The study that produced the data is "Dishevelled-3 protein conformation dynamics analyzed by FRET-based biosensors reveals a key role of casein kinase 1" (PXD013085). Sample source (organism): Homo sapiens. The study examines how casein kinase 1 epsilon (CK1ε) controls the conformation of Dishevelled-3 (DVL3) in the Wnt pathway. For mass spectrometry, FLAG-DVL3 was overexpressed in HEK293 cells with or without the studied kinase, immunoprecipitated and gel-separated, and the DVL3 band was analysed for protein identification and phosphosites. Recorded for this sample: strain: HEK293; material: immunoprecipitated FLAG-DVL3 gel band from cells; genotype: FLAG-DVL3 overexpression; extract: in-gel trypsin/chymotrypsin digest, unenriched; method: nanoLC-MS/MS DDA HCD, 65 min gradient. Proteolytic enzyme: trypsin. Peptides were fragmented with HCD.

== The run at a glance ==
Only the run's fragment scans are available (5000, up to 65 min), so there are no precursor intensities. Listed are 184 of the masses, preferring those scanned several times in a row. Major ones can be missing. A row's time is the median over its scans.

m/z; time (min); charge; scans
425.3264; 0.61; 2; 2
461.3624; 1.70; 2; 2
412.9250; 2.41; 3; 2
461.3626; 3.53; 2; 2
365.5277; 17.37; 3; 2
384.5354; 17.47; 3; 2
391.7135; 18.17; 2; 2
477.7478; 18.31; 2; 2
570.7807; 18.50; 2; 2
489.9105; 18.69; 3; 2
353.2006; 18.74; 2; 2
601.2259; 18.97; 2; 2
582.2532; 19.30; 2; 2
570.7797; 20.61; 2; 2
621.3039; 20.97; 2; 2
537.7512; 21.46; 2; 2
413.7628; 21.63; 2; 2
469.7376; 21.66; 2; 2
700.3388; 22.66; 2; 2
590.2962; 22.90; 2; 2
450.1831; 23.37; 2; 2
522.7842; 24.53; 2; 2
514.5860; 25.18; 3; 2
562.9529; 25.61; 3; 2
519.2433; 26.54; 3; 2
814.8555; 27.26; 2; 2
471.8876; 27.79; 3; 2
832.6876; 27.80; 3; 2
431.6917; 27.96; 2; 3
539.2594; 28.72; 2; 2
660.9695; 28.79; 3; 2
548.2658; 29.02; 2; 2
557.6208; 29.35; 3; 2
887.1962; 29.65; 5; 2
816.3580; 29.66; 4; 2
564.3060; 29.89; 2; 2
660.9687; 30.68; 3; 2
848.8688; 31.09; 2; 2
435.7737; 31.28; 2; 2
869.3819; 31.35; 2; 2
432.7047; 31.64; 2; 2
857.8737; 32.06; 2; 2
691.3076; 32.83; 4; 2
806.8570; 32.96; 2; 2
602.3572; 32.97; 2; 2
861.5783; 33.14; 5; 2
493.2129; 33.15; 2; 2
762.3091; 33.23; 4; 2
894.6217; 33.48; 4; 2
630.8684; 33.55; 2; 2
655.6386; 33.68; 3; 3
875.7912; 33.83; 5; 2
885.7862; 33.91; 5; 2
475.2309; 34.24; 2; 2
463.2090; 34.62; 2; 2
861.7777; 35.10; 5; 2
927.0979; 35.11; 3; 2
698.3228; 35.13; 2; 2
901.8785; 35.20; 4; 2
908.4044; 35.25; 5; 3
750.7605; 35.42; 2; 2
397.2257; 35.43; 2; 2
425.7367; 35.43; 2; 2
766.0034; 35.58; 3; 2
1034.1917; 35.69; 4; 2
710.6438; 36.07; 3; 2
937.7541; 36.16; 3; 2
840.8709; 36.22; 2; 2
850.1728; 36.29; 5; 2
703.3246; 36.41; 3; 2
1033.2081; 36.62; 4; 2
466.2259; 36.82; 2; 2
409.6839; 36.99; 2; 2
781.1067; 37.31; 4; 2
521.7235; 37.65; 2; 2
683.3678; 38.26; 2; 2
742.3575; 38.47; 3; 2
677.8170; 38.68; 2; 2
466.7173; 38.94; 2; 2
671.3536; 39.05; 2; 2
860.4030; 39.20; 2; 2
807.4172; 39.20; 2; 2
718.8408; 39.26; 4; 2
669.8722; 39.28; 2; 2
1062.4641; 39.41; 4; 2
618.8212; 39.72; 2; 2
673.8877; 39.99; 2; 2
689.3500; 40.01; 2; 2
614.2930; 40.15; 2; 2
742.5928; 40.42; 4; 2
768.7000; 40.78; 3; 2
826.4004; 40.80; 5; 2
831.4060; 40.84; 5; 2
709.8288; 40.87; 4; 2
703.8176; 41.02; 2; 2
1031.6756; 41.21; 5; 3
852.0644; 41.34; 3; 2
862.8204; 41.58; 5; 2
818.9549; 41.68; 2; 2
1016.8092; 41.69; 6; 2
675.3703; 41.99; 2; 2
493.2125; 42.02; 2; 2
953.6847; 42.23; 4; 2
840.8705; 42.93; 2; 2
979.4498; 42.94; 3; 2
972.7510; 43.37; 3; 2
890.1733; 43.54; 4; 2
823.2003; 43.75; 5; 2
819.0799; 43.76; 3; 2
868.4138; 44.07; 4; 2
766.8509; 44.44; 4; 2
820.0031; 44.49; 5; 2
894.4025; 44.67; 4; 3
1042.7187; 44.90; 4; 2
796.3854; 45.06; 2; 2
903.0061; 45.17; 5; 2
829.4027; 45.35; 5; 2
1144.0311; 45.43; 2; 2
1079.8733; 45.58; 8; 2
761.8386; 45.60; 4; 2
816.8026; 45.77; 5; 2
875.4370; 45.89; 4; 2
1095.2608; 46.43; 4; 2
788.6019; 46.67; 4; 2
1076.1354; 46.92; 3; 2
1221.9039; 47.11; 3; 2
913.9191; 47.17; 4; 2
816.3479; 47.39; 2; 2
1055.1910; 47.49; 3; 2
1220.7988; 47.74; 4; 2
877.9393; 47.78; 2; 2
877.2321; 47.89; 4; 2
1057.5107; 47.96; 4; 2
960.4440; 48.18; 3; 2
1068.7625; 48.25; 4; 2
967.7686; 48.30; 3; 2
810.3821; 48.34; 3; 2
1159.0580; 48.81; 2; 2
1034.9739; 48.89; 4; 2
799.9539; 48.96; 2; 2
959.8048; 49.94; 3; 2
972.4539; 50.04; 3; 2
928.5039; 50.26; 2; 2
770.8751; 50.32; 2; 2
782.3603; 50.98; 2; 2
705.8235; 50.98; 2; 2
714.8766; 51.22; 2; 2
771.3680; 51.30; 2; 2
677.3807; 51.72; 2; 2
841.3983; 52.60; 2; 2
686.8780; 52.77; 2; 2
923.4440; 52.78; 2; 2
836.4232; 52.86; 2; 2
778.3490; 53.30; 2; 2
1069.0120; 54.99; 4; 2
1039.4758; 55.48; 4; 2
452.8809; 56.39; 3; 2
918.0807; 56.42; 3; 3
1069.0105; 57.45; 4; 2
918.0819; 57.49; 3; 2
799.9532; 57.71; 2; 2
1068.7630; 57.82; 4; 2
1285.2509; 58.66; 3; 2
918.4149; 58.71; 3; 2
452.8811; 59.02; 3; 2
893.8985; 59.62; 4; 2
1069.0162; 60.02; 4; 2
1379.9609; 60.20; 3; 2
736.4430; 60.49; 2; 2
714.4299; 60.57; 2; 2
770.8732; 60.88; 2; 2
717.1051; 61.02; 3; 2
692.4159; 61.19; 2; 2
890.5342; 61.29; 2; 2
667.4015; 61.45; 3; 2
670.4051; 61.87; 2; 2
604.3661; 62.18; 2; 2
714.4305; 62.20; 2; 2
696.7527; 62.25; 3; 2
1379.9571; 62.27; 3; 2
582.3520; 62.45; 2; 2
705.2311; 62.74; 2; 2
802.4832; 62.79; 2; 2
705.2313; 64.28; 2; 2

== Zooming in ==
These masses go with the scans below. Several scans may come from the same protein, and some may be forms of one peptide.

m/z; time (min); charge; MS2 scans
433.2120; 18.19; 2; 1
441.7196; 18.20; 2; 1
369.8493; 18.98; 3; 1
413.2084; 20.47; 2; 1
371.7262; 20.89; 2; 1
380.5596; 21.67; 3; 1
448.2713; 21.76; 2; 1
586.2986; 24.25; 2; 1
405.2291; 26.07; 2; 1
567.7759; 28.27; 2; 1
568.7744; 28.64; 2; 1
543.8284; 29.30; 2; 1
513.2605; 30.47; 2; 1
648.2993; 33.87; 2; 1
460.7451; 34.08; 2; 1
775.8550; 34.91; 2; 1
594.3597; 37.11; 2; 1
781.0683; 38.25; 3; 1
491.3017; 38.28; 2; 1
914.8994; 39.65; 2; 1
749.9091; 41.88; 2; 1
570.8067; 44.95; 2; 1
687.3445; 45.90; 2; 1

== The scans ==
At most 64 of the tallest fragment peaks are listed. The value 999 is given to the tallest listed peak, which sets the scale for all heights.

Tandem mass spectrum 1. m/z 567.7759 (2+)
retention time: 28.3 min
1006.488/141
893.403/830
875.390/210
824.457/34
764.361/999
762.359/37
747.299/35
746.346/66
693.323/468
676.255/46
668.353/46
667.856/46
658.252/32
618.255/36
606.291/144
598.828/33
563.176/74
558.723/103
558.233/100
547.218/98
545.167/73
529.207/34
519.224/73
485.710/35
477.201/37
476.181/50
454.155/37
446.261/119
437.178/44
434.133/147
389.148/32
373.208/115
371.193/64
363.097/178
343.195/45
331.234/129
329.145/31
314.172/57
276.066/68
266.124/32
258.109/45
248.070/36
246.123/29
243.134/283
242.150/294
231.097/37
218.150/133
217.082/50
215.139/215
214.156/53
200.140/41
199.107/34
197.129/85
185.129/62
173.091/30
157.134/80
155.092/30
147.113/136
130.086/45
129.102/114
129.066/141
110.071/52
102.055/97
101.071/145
Assignment: GALEASC[Carbamidomethyl]DLAK
Certainty: 99%
Source protein: Ribonucleoside-diphosphate reductase large subunit (RRM1, P23921)
Peaks accounted for: a2 (101.07); immonium E (102.06); b2 (129.07); y1-18 (129.10); y1-17 (130.09); y1 (147.11); AL-28 internal (157.13); AL internal (185.13); y2-18 (200.14); a3 (214.16); LE-28 internal (215.14); y2 (218.15); b3 (242.15); LE internal (243.13); SC[Carbamidomethyl] internal (248.07); C[Carbamidomethyl]D internal (276.07); ALE internal (314.17); y3 (331.23); a4 (343.20); SC[Carbamidomethyl]D internal (363.10); b4 (371.19); C[Carbamidomethyl]DL internal (389.15); ASC[Carbamidomethyl]D internal (434.13); y4 (446.26); SC[Carbamidomethyl]DL internal (476.18); y5 (606.29); y6 (693.32); y7-18 (746.35); y7 (764.36); y8-18 (875.39); y8 (893.40); y9 (1006.49)

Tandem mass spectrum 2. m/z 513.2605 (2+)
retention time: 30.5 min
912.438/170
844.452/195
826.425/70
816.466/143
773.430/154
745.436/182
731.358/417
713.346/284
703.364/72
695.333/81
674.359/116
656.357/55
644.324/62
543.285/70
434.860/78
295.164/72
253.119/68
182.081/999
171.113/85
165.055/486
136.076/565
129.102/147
Assignment: LGEKDTSLY
Certainty: 99%
Source protein: 26S proteasome non-ATPase regulatory subunit 2 (PSMD2, Q13200)
Peaks accounted for: immonium Y (136.08); b2 (171.11); y1 (182.08); y2 (295.16); b5 (543.29); b6 (644.32); a7 (703.36); b7-18 (713.35); b7 (731.36); b8-18 (826.43); b8 (844.45); y8 (912.44)

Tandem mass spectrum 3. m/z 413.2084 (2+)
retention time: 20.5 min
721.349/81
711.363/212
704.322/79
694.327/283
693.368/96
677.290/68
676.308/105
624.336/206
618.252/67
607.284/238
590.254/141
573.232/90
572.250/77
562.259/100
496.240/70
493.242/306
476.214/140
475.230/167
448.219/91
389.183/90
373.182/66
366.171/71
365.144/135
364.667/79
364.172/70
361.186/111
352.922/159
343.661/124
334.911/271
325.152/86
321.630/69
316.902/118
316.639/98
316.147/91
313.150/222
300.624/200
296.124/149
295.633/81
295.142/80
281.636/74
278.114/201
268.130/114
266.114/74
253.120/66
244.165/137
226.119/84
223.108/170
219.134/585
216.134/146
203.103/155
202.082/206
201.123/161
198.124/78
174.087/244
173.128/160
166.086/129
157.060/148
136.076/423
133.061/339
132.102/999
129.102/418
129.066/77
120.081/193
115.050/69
Assignment: NSKYNSL
Certainty: 99%
Source protein: Chymotrypsinogen A (P00766, Bos taurus), a common contaminant
Peaks accounted for: y1 (132.10); immonium Y (136.08); a2 (174.09); SK-18 internal (198.12); y2-18 (201.12); b2 (202.08); SK internal (216.13); y2 (219.13); YN internal (278.11); b5-18(2+) (295.14); b5-17(2+) (295.63); b3-17 (313.15); y3-17 (316.15); YNS internal (365.14); b4-18 (475.23); b4-17 (476.21); b4 (493.24); y4 (496.24); b5-17 (590.25); b5 (607.28); y5 (624.34); b6-18 (676.31); b6-17 (677.29); y6 (711.36)

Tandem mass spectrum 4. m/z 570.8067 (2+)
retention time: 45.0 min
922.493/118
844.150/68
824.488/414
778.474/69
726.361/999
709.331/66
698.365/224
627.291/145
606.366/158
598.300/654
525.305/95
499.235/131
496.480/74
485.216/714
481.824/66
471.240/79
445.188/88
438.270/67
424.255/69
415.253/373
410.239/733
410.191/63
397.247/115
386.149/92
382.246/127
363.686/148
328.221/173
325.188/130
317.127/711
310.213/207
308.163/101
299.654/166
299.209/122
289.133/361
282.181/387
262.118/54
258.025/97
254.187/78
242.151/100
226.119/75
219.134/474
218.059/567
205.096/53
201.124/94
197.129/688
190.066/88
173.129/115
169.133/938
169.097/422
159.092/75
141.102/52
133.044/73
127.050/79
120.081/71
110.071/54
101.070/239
Assignment: C[Carbamidomethyl]GVPAIQPVLS
Certainty: 99%
Source protein: Chymotrypsinogen A (P00766, Bos taurus), a common contaminant
Peaks accounted for: immonium Q (101.07); a1 (133.04); PA-28 internal (141.10); PA internal (169.10); VP-28 internal (169.13); a2 (190.07); VP internal (197.13); y2-18 (201.12); b2 (218.06); y2 (219.13); QP internal (226.12); IQ internal (242.15); PAI internal (282.18); a3 (289.13); PVL internal (310.21); b3 (317.13); QPV internal (325.19); y4-18 (397.25); PAIQ internal (410.24); y4 (415.25); IQPV internal (438.27); b5 (485.22); y5-18 (525.31); b6 (598.30); a7 (698.37); b7-17 (709.33); b7 (726.36); y8 (824.49)

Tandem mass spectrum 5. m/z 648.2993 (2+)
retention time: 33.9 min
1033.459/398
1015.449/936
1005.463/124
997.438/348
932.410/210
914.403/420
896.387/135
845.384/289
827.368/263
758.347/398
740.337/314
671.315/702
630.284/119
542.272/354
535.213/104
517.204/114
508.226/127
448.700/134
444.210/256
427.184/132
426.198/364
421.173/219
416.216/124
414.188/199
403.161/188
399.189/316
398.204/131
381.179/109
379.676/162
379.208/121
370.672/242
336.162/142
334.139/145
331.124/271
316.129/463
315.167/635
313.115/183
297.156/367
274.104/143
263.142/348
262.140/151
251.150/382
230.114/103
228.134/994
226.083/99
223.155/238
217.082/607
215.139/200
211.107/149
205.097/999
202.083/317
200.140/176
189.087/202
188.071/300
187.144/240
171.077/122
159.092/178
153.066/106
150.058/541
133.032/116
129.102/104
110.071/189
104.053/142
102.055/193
Assignment: HLAGYESSSTLM
Certainty: 99%
Source protein: Segment polarity protein dishevelled homolog DVL-2 (DVL2, O14641)
Peaks accounted for: immonium E (102.06); immonium M (104.05); immonium H (110.07); y1 (150.06); ST-18 internal (171.08); TL-28 internal (187.14); ST internal (189.09); TL internal (215.14); ES internal (217.08); a2 (223.16); b2 (251.15); y2 (263.14); b6(2+) (336.16); b7-18(2+) (370.67); b4 (379.21); b7(2+) (379.68); b8-18(2+) (414.19); AGYE internal (421.17); b10-18(2+) (508.23); b5 (542.27); b6 (671.32); b7-18 (740.34); b7 (758.35); b8-18 (827.37); b8 (845.38); b9-18 (914.40); b9 (932.41); a10 (1005.46); b10-18 (1015.45); b10 (1033.46)

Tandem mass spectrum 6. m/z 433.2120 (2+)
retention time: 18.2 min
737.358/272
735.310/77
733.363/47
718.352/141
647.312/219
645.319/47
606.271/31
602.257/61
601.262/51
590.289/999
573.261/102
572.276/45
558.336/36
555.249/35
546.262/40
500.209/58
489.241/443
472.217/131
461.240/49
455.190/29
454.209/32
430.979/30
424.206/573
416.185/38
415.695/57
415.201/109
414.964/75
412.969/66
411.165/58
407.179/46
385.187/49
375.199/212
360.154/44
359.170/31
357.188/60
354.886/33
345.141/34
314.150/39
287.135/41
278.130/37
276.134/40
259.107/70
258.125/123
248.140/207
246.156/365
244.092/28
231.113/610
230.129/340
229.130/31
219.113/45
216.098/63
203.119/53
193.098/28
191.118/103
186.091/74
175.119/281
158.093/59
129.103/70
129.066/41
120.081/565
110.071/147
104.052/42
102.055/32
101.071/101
Assignment: QFTNEAR
Certainty: 99%
Source protein: Cold shock domain-containing protein E1 (CSDE1, O75534)
Peaks accounted for: a1 (101.07); immonium E (102.06); immonium F (120.08); y1-17 (158.09); y1 (175.12); TN internal (216.10); y2-17 (229.13); NE internal (244.09); y2 (246.16); a2 (248.14); b2-18 (258.13); b2-17 (259.11); b2 (276.13); y5-17(2+) (287.14); TNE internal (345.14); y3-18 (357.19); b3-18 (359.17); b3-17 (360.15); y3 (375.20); precursor-18(2+) (424.21); y4-17 (472.22); y4 (489.24); y5-18 (572.28); y5-17 (573.26); y5 (590.29); b5-18 (602.26); y6 (737.36)

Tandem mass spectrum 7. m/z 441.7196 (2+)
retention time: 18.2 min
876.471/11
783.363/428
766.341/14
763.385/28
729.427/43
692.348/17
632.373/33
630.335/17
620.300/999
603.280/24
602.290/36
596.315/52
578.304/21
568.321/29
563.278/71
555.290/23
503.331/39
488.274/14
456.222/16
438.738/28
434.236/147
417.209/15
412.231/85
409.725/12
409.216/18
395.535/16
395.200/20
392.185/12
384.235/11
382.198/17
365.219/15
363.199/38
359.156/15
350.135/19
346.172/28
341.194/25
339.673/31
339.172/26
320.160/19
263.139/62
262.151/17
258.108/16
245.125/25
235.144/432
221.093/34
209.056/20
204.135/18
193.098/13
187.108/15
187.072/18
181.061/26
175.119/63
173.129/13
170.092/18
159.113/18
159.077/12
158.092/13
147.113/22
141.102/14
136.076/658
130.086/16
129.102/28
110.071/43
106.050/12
Assignment: VYGEATSR
Certainty: 99%
Source protein: Carbonic anhydrase 2 (CA2, P00921, Bos taurus), a common contaminant
Peaks accounted for: immonium Y (136.08); y1-17 (158.09); GE-28 internal (159.08); y1 (175.12); GE internal (187.07); YG-28 internal (193.10); YG internal (221.09); a2 (235.14); GEA internal (258.11); y2 (262.15); b2 (263.14); b3 (320.16); y3-17 (346.17); YGE internal (350.14); GEAT internal (359.16); y3 (363.20); y7(2+) (392.19); y4-17 (417.21); y4 (434.24); y5 (563.28); y6-18 (602.29); b6-18 (603.28); y6 (620.30); y7-17 (766.34); y7 (783.36)

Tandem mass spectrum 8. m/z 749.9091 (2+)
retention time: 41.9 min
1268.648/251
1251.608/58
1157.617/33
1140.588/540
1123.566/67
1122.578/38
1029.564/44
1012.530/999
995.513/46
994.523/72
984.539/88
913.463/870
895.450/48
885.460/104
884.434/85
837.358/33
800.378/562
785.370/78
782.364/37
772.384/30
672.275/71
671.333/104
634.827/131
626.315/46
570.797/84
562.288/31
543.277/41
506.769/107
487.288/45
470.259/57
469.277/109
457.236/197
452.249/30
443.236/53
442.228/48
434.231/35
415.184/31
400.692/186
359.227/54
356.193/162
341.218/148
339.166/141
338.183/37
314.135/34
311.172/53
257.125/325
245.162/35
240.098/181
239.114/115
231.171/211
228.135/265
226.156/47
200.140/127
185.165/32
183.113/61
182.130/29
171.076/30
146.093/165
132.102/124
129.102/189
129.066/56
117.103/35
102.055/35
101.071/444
Assignment: KPSETQELVQQVL
Certainty: 99%
Source protein: AP-2 complex subunit beta (AP2B1, P63010)
Peaks accounted for: immonium Q (101.07); immonium E (102.06); y1 (132.10); VQ-28 internal (200.14); b2 (226.16); VQ internal (228.14); y2 (231.17); QQ internal (257.13); PSE internal (314.14); y3-18 (341.22); VQQ internal (356.19); y3 (359.23); b7(2+) (400.69); PSET internal (415.18); b4 (442.23); b8(2+) (457.24); y4-18 (469.28); y4-17 (470.26); y4 (487.29); b9(2+) (506.77); b5 (543.28); b10-17(2+) (562.29); b10(2+) (570.80); b11-17(2+) (626.32); b11(2+) (634.83); b6 (671.33); a7 (772.38); b7-18 (782.36); b7 (800.38); b8-18 (895.45); b8 (913.46); a9 (984.54); b9-18 (994.52); b9 (1012.53); b10-18 (1122.58); b10-17 (1123.57); b10 (1140.59); b11 (1268.65)

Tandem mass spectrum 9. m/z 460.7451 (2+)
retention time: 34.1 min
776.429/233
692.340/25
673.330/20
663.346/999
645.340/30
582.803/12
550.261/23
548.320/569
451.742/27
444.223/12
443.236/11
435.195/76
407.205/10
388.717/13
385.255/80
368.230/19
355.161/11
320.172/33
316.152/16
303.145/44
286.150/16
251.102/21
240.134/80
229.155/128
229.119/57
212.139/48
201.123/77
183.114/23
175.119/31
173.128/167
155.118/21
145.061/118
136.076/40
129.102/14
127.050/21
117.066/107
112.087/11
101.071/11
Assignment: GSLDYRPL
Certainty: 99%
Source protein: Kinesin-like protein KIF2A (KIF2A, O00139)
Peaks accounted for: immonium R-17 (112.09); a2 (117.07); b2-18 (127.05); immonium Y (136.08); b2 (145.06); SL-28 internal (173.13); SL-18 internal (183.11); SL internal (201.12); LD internal (229.12); y2 (229.16); b3-18 (240.13); SLD internal (316.15); YR internal (320.17); b4-18 (355.16); y3-17 (368.23); y3 (385.26); y6(2+) (388.72); precursor-18(2+) (451.74); y4 (548.32); y5-18 (645.34); y5 (663.35); b6 (692.34); y6 (776.43)

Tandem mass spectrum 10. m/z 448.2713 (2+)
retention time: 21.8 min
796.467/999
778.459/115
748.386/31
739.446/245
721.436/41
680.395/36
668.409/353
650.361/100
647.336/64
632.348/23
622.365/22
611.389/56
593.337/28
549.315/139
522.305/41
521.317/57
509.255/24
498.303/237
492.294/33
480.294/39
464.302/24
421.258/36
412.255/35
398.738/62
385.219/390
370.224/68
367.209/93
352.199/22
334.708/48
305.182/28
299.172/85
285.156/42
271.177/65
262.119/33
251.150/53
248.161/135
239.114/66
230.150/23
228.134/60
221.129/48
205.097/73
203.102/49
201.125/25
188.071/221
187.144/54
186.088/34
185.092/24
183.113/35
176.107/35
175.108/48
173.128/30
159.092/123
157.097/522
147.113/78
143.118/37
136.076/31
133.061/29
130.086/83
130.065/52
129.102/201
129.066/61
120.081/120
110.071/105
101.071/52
Assignment: VGAGIIHTK
Certainty: 99%
Source protein: AP-2 complex subunit alpha-2 (AP2A2, O94973)
Peaks accounted for: GA-28 internal (101.07); immonium H (110.07); GA internal (129.07); a2 (129.10); y1-17 (130.09); y1 (147.11); b2 (157.10); GAG internal (186.09); b3 (228.13); y2-18 (230.15); HT internal (239.11); y2 (248.16); IH internal (251.15); b4 (285.16); GAGI internal (299.17); y6(2+) (334.71); IHT internal (352.20); y3-18 (367.21); y7(2+) (370.22); y3 (385.22); y8(2+) (398.74); GIIH internal (421.26); y4-18 (480.29); y4 (498.30); y5 (611.39); y6 (668.41); y7-18 (721.44); y7 (739.45); y8-18 (778.46); y8 (796.47)

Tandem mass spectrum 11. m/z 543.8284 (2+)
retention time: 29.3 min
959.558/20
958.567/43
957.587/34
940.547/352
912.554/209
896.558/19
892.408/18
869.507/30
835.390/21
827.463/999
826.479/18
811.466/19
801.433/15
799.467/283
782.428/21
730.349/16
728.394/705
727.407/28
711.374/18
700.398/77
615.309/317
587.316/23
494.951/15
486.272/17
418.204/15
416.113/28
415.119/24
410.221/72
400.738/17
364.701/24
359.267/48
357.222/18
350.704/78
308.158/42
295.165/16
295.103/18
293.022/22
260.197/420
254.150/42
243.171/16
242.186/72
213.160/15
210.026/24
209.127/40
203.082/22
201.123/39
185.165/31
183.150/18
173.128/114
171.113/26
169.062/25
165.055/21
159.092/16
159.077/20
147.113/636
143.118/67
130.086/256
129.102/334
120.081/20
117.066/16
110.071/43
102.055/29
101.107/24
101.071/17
Assignment: SIREEIVLK
Certainty: 99%
Source protein: AP-2 complex subunit alpha-2 (AP2A2, O94973)
Peaks accounted for: immonium K (101.11); immonium E (102.06); y1-18 (129.10); y1-17 (130.09); y1 (147.11); a2 (173.13); IV-28 internal (185.17); b2 (201.12); IV internal (213.16); y2-18 (242.19); y2-17 (243.17); y2 (260.20); b5(2+) (308.16); b3 (357.22); y3 (359.27); b6(2+) (364.70); b4 (486.27); a5 (587.32); b5 (615.31); a6 (700.40); b6-17 (711.37); b6 (728.39); a7 (799.47); b7 (827.46); y7-17 (869.51); a8 (912.55); b8 (940.55)

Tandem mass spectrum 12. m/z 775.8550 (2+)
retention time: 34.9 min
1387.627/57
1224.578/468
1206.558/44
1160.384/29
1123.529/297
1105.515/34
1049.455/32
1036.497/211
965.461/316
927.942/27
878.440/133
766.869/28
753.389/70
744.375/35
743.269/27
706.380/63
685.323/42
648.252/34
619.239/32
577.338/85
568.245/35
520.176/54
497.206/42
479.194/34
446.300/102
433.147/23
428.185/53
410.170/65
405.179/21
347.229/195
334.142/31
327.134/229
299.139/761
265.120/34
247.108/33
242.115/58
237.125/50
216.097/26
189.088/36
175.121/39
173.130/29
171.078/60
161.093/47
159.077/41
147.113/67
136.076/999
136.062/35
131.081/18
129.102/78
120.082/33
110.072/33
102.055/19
Assignment: YYTSASGDEMVSLK
Certainty: 99%
Source protein: Heat shock protein HSP 90-alpha (HSP90AA1, P07900)
Peaks accounted for: immonium E (102.06); y1-18 (129.10); SA-28 internal (131.08); immonium Y (136.08); y1 (147.11); SA internal (159.08); TS-28 internal (161.09); TS-18 internal (171.08); TS internal (189.09); ASG internal (216.10); YT-28 internal (237.13); YT-18 internal (247.11); YT internal (265.12); a2 (299.14); b2 (327.13); y3 (347.23); b3-18 (410.17); b3 (428.19); y4 (446.30); b4-18 (497.21); b5-18 (568.25); y5 (577.34); y13-18(2+) (685.32); y6 (706.38); y9 (965.46); y10 (1036.50); y11-18 (1105.52); y11 (1123.53); y12-18 (1206.56); y12 (1224.58)

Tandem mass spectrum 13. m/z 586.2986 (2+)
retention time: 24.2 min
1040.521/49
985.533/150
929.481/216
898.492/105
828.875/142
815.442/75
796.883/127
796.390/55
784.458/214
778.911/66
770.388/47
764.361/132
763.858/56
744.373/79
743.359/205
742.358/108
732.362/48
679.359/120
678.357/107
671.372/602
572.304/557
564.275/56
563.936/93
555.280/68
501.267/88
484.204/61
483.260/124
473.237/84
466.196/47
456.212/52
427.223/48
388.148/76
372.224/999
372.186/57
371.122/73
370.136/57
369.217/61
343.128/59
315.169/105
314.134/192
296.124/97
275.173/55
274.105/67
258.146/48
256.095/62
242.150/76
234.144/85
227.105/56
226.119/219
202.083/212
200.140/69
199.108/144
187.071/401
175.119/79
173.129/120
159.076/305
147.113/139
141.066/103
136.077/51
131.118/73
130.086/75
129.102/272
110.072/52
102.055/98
Assignment: GESNLVAEPQK
Certainty: 99%
Source protein: Condensin complex subunit 2 (NCAPH, Q15003)
Peaks accounted for: immonium E (102.06); y1-18 (129.10); y1-17 (130.09); y1 (147.11); a2 (159.08); b2 (187.07); EP-28 internal (199.11); SN internal (202.08); PQ internal (226.12); EP internal (227.11); b3-18 (256.10); y2-17 (258.15); b3 (274.11); y2 (275.17); SNL internal (315.17); b4-18 (370.14); b4-17 (371.12); y3 (372.22); b4 (388.15); y4-18 (483.26); b5-17 (484.20); y4 (501.27); y5-17 (555.28); y5 (572.30); y6 (671.37); y7 (784.46); y8 (898.49); y9 (985.53)

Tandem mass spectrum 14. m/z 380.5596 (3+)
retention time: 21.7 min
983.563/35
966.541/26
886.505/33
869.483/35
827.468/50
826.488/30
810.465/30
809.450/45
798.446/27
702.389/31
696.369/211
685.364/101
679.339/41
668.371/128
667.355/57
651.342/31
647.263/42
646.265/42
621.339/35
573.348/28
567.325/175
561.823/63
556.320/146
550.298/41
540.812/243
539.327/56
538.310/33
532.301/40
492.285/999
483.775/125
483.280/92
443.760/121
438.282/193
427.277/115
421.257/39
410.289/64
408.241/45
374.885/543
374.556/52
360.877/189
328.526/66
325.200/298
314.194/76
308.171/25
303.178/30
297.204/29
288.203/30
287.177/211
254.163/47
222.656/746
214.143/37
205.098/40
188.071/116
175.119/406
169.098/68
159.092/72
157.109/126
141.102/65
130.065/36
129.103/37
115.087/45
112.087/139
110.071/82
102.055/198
Assignment: RPALEELRR
Certainty: 99%
Source protein: 26S proteasome non-ATPase regulatory subunit 2 (PSMD2, Q13200)
Peaks accounted for: immonium E (102.06); immonium R-17 (112.09); PA-28 internal (141.10); y1-18 (157.11); PA internal (169.10); y1 (175.12); y3-17(2+) (214.14); y3(2+) (222.66); b2 (254.16); y4(2+) (287.18); a3 (297.20); b3-17 (308.17); y2-17 (314.19); b3 (325.20); y8(3+) (328.53); precursor-18(3+) (374.56); precursor-17(3+) (374.89); y6(2+) (408.24); a4 (410.29); b4-17 (421.26); y3-17 (427.28); b4 (438.28); y7(2+) (443.76); b8(2+) (483.28); y8-17(2+) (483.78); y8(2+) (492.29); a5 (539.33); b5-17 (550.30); y4-17 (556.32); b5 (567.33); y4 (573.35); a6 (668.37); b6-17 (679.34); y5-17 (685.36); b6 (696.37); y5 (702.39); y6-17 (798.45); b7 (809.45); y7-17 (869.48); y7 (886.51); y8-17 (966.54); y8 (983.56)

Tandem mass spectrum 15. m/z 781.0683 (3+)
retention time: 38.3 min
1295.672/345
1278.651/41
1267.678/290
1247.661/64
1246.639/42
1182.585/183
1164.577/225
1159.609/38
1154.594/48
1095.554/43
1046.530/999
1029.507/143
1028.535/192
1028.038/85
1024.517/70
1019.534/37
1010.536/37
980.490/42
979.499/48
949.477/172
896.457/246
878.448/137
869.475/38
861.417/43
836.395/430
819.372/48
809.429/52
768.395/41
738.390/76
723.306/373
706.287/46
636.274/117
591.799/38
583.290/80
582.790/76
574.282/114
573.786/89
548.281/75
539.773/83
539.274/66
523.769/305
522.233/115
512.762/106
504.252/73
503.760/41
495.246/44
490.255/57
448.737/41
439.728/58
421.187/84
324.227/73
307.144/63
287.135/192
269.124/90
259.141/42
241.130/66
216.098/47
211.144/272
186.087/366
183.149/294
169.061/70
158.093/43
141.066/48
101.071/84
Assignment: ANTPDRLQQASLPLLSNTNC[Carbamidomethyl]K
Certainty: 99%
Source protein: Chymotrypsinogen A (P00766, Bos taurus), a common contaminant
Peaks accounted for: immonium Q (101.07); a2 (158.09); b2-17 (169.06); LP-28 internal (183.15); b2 (186.09); LP internal (211.14); NT internal (216.10); a3 (259.14); b3-18 (269.12); b3 (287.14); y2 (307.14); LPL internal (324.23); y3 (421.19); b8-18(2+) (439.73); b8(2+) (448.74); b9-18(2+) (503.76); b9-17(2+) (504.25); b9(2+) (512.76); y4 (522.23); y9(2+) (523.77); b10-18(2+) (539.27); b10-17(2+) (539.77); b10(2+) (548.28); b11-18(2+) (582.79); b11-17(2+) (583.29); b11(2+) (591.80); y5 (636.27); y6-17 (706.29); y6 (723.31); PDRLQQ internal (738.39); b7 (768.40); y7-17 (819.37); y7 (836.40); b8-18 (878.45); b8 (896.46); y8 (949.48); b9 (1024.52); y18(2+) (1028.04); y18(2+) iso1 (1028.54); y9-17 (1029.51); y9 (1046.53); b10 (1095.55); a11 (1154.59); y10 (1159.61); b11-18 (1164.58); b11 (1182.59); y11 (1246.64); a12 (1267.68); b12-17 (1278.65); b12 (1295.67)

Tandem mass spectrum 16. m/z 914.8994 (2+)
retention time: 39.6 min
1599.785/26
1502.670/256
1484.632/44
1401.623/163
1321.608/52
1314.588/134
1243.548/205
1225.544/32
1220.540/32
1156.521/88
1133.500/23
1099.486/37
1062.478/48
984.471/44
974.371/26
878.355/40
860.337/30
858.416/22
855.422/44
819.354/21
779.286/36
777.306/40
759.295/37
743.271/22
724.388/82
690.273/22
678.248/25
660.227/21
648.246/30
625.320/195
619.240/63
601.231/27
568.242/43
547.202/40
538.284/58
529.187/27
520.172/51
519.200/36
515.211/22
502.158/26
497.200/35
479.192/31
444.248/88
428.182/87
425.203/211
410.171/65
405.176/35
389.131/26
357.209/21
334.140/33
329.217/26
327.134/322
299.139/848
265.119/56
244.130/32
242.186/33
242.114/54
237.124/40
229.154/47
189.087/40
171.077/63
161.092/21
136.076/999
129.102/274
Compared with scan 12, this peptide measures about 278.09 Da heavier. Shared peaks include scan 12's b2 and b3. Shifted by that mass: scan 12's y1 to 425.20 (y3 here), y3 to 625.32 (y5 here), y4 to 724.39 (y6 here), y5 to 855.42 (y7 here), y6 to 984.47 (y8 here).
Assignment: YYTSASGDEMVSLKDY
Certainty: 99%
Source protein: Heat shock protein HSP 90-alpha (HSP90AA1, P07900)
Peaks accounted for: immonium Y (136.08); TS-28 internal (161.09); TS-18 internal (171.08); TS internal (189.09); YT-28 internal (237.12); LK internal (242.19); KD internal (244.13); YT internal (265.12); a2 (299.14); b2 (327.13); SLK internal (329.22); SGDE internal (389.13); b3-18 (410.17); y3 (425.20); b3 (428.18); SLKD internal (444.25); b4-18 (497.20); b4 (515.21); y4 (538.28); b5-18 (568.24); y5 (625.32); y6 (724.39); y7 (855.42); b9 (974.37); y8 (984.47); y9 (1099.49); y10 (1156.52); y11-18 (1225.54); y11 (1243.55); y12 (1314.59); y13 (1401.62); y14 (1502.67)

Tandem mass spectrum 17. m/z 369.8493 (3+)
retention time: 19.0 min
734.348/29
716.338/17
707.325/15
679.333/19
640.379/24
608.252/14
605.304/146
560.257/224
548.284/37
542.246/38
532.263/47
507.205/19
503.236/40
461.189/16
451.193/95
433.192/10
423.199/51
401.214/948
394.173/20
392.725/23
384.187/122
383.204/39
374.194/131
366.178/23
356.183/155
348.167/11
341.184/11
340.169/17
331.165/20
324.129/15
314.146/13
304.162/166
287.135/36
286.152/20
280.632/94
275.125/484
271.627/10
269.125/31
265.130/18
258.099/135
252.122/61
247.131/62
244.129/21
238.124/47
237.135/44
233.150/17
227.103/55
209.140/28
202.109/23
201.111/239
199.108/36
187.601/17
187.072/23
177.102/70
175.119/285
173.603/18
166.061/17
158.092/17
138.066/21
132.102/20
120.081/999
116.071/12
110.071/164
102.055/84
Assignment: HHVEGFPER
Certainty: 99%
Source protein: Segment polarity protein dishevelled homolog DVL-2 (DVL2, O14641)
Peaks accounted for: immonium E (102.06); immonium H (110.07); immonium F (120.08); b2(2+) (138.07); y1-17 (158.09); y1 (175.12); EG internal (187.07); b3(2+) (187.60); PE-28 internal (199.11); y3(2+) (201.11); HV-28 internal (209.14); PE internal (227.10); HV internal (237.14); a2 (247.13); b4(2+) (252.12); b5-18(2+) (271.63); b2 (275.13); b5(2+) (280.63); y2-18 (286.15); y2-17 (287.14); y2 (304.16); HVE-18 internal (348.17); b3-18 (356.18); HVE internal (366.18); b3 (374.19); y3-18 (383.20); y3-17 (384.19); y3 (401.21); HVEG internal (423.20); b4 (503.24); a5 (532.26); b5-18 (542.25); y4 (548.28); b5 (560.26); y5 (605.30); a6 (679.33); b6 (707.33); y6-18 (716.34); y6 (734.35)

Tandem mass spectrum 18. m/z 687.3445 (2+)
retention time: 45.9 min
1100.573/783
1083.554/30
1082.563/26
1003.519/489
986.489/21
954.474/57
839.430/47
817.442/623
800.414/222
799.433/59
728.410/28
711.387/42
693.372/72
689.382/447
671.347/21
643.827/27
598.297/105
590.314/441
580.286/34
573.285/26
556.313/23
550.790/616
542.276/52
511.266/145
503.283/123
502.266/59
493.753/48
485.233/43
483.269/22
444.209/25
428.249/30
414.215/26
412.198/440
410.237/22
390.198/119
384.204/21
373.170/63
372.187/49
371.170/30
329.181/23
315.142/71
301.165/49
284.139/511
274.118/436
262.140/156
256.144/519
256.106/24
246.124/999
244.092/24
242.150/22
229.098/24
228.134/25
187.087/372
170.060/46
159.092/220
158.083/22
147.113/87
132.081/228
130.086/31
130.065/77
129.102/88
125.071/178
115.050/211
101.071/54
Assignment: SWPWQVSLQDK
Certainty: 99%
Source protein: Chymotrypsinogen A (P00766, Bos taurus) (or a close relative), a common contaminant
Peaks accounted for: immonium Q (101.07); y1-18 (129.10); y1-17 (130.09); y1 (147.11); immonium W (159.09); QV internal (228.13); LQ internal (242.15); QD internal (244.09); a2 (246.12); b2-18 (256.11); WP-28 internal (256.14); y2 (262.14); b2 (274.12); WP internal (284.14); SLQ internal (329.18); b3 (371.17); y3-18 (372.19); y3-17 (373.17); y3 (390.20); PWQ internal (412.20); WQV internal (414.22); QVSL internal (428.25); SLQD internal (444.21); y8-17(2+) (493.75); y8(2+) (502.27); y4 (503.28); PWQV internal (511.27); y9-17(2+) (542.28); y9(2+) (550.79); y5-17 (573.29); y5 (590.31); PWQVS internal (598.30); y10(2+) (643.83); y6 (689.38); y7-18 (799.43); y7-17 (800.41); y7 (817.44); y8-17 (986.49); y8 (1003.52); y9-18 (1082.56); y9-17 (1083.55); y9 (1100.57)

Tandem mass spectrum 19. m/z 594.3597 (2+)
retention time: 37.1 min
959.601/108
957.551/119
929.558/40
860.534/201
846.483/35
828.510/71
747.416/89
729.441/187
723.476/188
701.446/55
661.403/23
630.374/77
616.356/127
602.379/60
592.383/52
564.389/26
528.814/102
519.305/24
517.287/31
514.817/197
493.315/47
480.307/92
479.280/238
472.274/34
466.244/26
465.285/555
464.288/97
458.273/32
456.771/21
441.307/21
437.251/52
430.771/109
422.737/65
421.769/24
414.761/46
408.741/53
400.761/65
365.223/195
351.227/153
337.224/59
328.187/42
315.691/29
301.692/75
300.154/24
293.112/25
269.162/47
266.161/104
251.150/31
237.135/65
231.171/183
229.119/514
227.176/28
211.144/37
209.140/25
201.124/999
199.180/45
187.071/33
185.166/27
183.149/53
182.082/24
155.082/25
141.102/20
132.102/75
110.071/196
Assignment: DIVHKPGPIVL
Certainty: 99%
Source protein: Segment polarity protein dishevelled homolog DVL-2 (DVL2, O14641)
Peaks accounted for: immonium H (110.07); y1 (132.10); PG internal (155.08); PI-28 internal (183.15); a2 (201.12); VH-28 internal (209.14); PI internal (211.14); b2 (229.12); y2 (231.17); VH internal (237.14); HK internal (266.16); b3 (328.19); b8(2+) (422.74); y8(2+) (430.77); y4 (441.31); PGPIV internal (464.29); b9(2+) (479.28); y9(2+) (480.31); b10(2+) (528.81); y7 (723.48); b7 (747.42); y8 (860.53); a9 (929.56); b9 (957.55); y9 (959.60)

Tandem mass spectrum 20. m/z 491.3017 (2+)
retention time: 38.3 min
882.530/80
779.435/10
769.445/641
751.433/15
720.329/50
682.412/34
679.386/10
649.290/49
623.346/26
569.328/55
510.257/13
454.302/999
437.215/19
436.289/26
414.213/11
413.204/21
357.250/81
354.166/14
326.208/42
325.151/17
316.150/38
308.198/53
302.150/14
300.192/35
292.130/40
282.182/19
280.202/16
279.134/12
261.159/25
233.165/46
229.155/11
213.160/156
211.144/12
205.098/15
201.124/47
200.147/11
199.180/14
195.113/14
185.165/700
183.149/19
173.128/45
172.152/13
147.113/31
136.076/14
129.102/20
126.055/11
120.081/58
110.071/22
Assignment: VISLDPPIK
Certainty: 99%
Source protein: FACT complex subunit SSRP1 (SSRP1, Q08945)
Peaks accounted for: y1-18 (129.10); y1 (147.11); IS-28 internal (173.13); PI-28 internal (183.15); a2 (185.17); PP internal (195.11); IS internal (201.12); PI internal (211.14); b2 (213.16); b3-18 (282.18); b3 (300.19); PPI internal (308.20); SLD internal (316.15); y3 (357.25); SLDP internal (413.20); y4-18 (436.29); y4 (454.30); y5 (569.33); y6 (682.41); y7-18 (751.43); y7 (769.45); y8 (882.53)

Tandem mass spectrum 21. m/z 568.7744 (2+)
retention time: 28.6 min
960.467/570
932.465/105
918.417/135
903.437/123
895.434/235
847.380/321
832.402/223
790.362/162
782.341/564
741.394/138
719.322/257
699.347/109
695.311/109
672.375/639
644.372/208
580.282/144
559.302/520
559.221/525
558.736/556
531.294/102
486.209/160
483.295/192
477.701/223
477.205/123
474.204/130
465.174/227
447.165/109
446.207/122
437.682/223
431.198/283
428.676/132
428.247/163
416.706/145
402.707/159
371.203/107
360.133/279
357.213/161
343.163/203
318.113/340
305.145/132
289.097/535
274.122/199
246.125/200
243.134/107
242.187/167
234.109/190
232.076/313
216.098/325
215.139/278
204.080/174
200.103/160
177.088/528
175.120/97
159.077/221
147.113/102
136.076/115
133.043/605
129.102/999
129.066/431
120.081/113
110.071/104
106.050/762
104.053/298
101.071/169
Assignment: IKDAMIC[Carbamidomethyl]AGAS
Certainty: 99%
Source protein: Chymotrypsinogen A (P00766, Bos taurus), a common contaminant
Peaks accounted for: immonium M (104.05); y1 (106.05); immonium C(cam) (133.04); y2-18 (159.08); y2 (177.09); AGA internal (200.10); y3-18 (216.10); y3 (234.11); b2 (242.19); C[Carbamidomethyl]AG internal (289.10); y4 (305.15); DAM internal (318.11); b3 (357.21); C[Carbamidomethyl]AGA internal (360.13); b7(2+) (416.71); b4 (428.25); DAMI internal (431.20); KDAM internal (446.21); y5-18 (447.17); y5 (465.17); a5 (531.29); b5 (559.30); b6 (672.38); b7 (832.40); b8 (903.44); a9 (932.47); b9 (960.47)

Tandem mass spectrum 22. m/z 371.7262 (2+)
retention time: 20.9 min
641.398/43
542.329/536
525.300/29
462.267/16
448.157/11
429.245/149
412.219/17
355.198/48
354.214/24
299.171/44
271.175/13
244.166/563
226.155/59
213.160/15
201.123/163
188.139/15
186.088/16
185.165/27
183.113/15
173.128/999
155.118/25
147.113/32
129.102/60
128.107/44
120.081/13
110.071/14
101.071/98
Assignment: TVLGQPK
Certainty: 99%
Source protein: Immunoglobulin lambda-1 light chain (P0DOX8) (or a close relative)
Peaks accounted for: immonium Q (101.07); y1-18 (129.10); y1 (147.11); a2 (173.13); b2-18 (183.11); VL-28 internal (185.17); GQ internal (186.09); b2 (201.12); VL internal (213.16); y2-18 (226.16); y2 (244.17); LGQ internal (299.17); y3-18 (354.21); y3-17 (355.20); y4-17 (412.22); y4 (429.25); y5-17 (525.30); y5 (542.33); y6 (641.40)

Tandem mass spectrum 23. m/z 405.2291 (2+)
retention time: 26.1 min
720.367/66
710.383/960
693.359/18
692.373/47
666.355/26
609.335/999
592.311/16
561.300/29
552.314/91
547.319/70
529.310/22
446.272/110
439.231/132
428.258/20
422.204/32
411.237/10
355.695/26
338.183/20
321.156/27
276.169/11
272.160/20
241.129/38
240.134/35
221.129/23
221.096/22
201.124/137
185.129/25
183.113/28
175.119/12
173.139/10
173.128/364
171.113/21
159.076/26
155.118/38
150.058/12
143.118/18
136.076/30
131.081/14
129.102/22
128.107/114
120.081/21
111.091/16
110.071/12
Assignment: SIAVYTR
Certainty: 95%
Source protein: Staphylococcal nuclease domain-containing protein 1 (SND1, Q7KZF4)
Peaks accounted for: immonium Y (136.08); AV-28 internal (143.12); AV internal (171.11); a2 (173.13); y1 (175.12); b2-18 (183.11); IA internal (185.13); b2 (201.12); b3 (272.16); y2 (276.17); y3-17 (422.20); y3 (439.23); y5-17 (592.31); y5 (609.34)

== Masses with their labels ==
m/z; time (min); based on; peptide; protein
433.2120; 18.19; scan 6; QFTNEAR; CSDE1
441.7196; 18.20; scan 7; VYGEATSR; CA2 of Bos taurus, a contaminant
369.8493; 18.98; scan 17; HHVEGFPER; DVL2
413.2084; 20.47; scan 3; NSKYNSL; Chymotrypsinogen A (P00766) of Bos taurus, a contaminant
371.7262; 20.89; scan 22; TVLGQPK; Immunoglobulin lambda-1 light chain (P0DOX8) (or a close relative)
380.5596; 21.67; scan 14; RPALEELRR; PSMD2
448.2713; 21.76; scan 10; VGAGIIHTK; AP2A2
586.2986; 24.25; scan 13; GESNLVAEPQK; NCAPH
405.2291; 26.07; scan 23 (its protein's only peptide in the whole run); SIAVYTR; SND1 (rests on one peptide)
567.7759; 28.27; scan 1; GALEASC[Carbamidomethyl]DLAK; RRM1
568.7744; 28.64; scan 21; IKDAMIC[Carbamidomethyl]AGAS; Chymotrypsinogen A (P00766) of Bos taurus, a contaminant
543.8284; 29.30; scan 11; SIREEIVLK; AP2A2
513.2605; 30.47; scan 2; LGEKDTSLY; PSMD2
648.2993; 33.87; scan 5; HLAGYESSSTLM; DVL2
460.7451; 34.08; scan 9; GSLDYRPL; KIF2A
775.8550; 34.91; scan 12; YYTSASGDEMVSLK; HSP90AA1
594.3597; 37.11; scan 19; DIVHKPGPIVL; DVL2
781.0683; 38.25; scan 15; ANTPDRLQQASLPLLSNTNC[Carbamidomethyl]K; Chymotrypsinogen A (P00766) of Bos taurus, a contaminant
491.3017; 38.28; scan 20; VISLDPPIK; SSRP1
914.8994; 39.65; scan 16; YYTSASGDEMVSLKDY; HSP90AA1
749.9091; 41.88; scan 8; KPSETQELVQQVL; AP2B1
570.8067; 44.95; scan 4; C[Carbamidomethyl]GVPAIQPVLS; Chymotrypsinogen A (P00766) of Bos taurus, a contaminant
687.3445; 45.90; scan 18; SWPWQVSLQDK; Chymotrypsinogen A (P00766) of Bos taurus (or a close relative), a contaminant

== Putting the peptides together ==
- Scans 2 and 14: 2 peptides of 26S proteasome non-ATPase regulatory subunit 2 (PSMD2, Q13200). These scans cover residues 63-80 of its 908 residues.
- Scans 3, 4, 15, 18 and 21: 5 peptides of Chymotrypsinogen A (P00766, Bos taurus), a common contaminant. These scans cover residues 1-11, 26-36, 91-97, 149-169 and 176-186 of its 245 residues. 1 of the peptides could also come from a close relative.
- Scans 5, 17 and 19: 3 peptides of Segment polarity protein dishevelled homolog DVL-2 (DVL2, O14641). These scans cover residues 188-199, 339-349 and 464-472 of its 736 residues.
- Scans 10 and 11: 2 peptides of AP-2 complex subunit alpha-2 (AP2A2, O94973). These scans cover residues 418-426 and 889-897 of its 939 residues.
- Scans 12 and 16: 2 peptides of Heat shock protein HSP 90-alpha (HSP90AA1, P07900). These scans cover residues 465-480 of its 732 residues.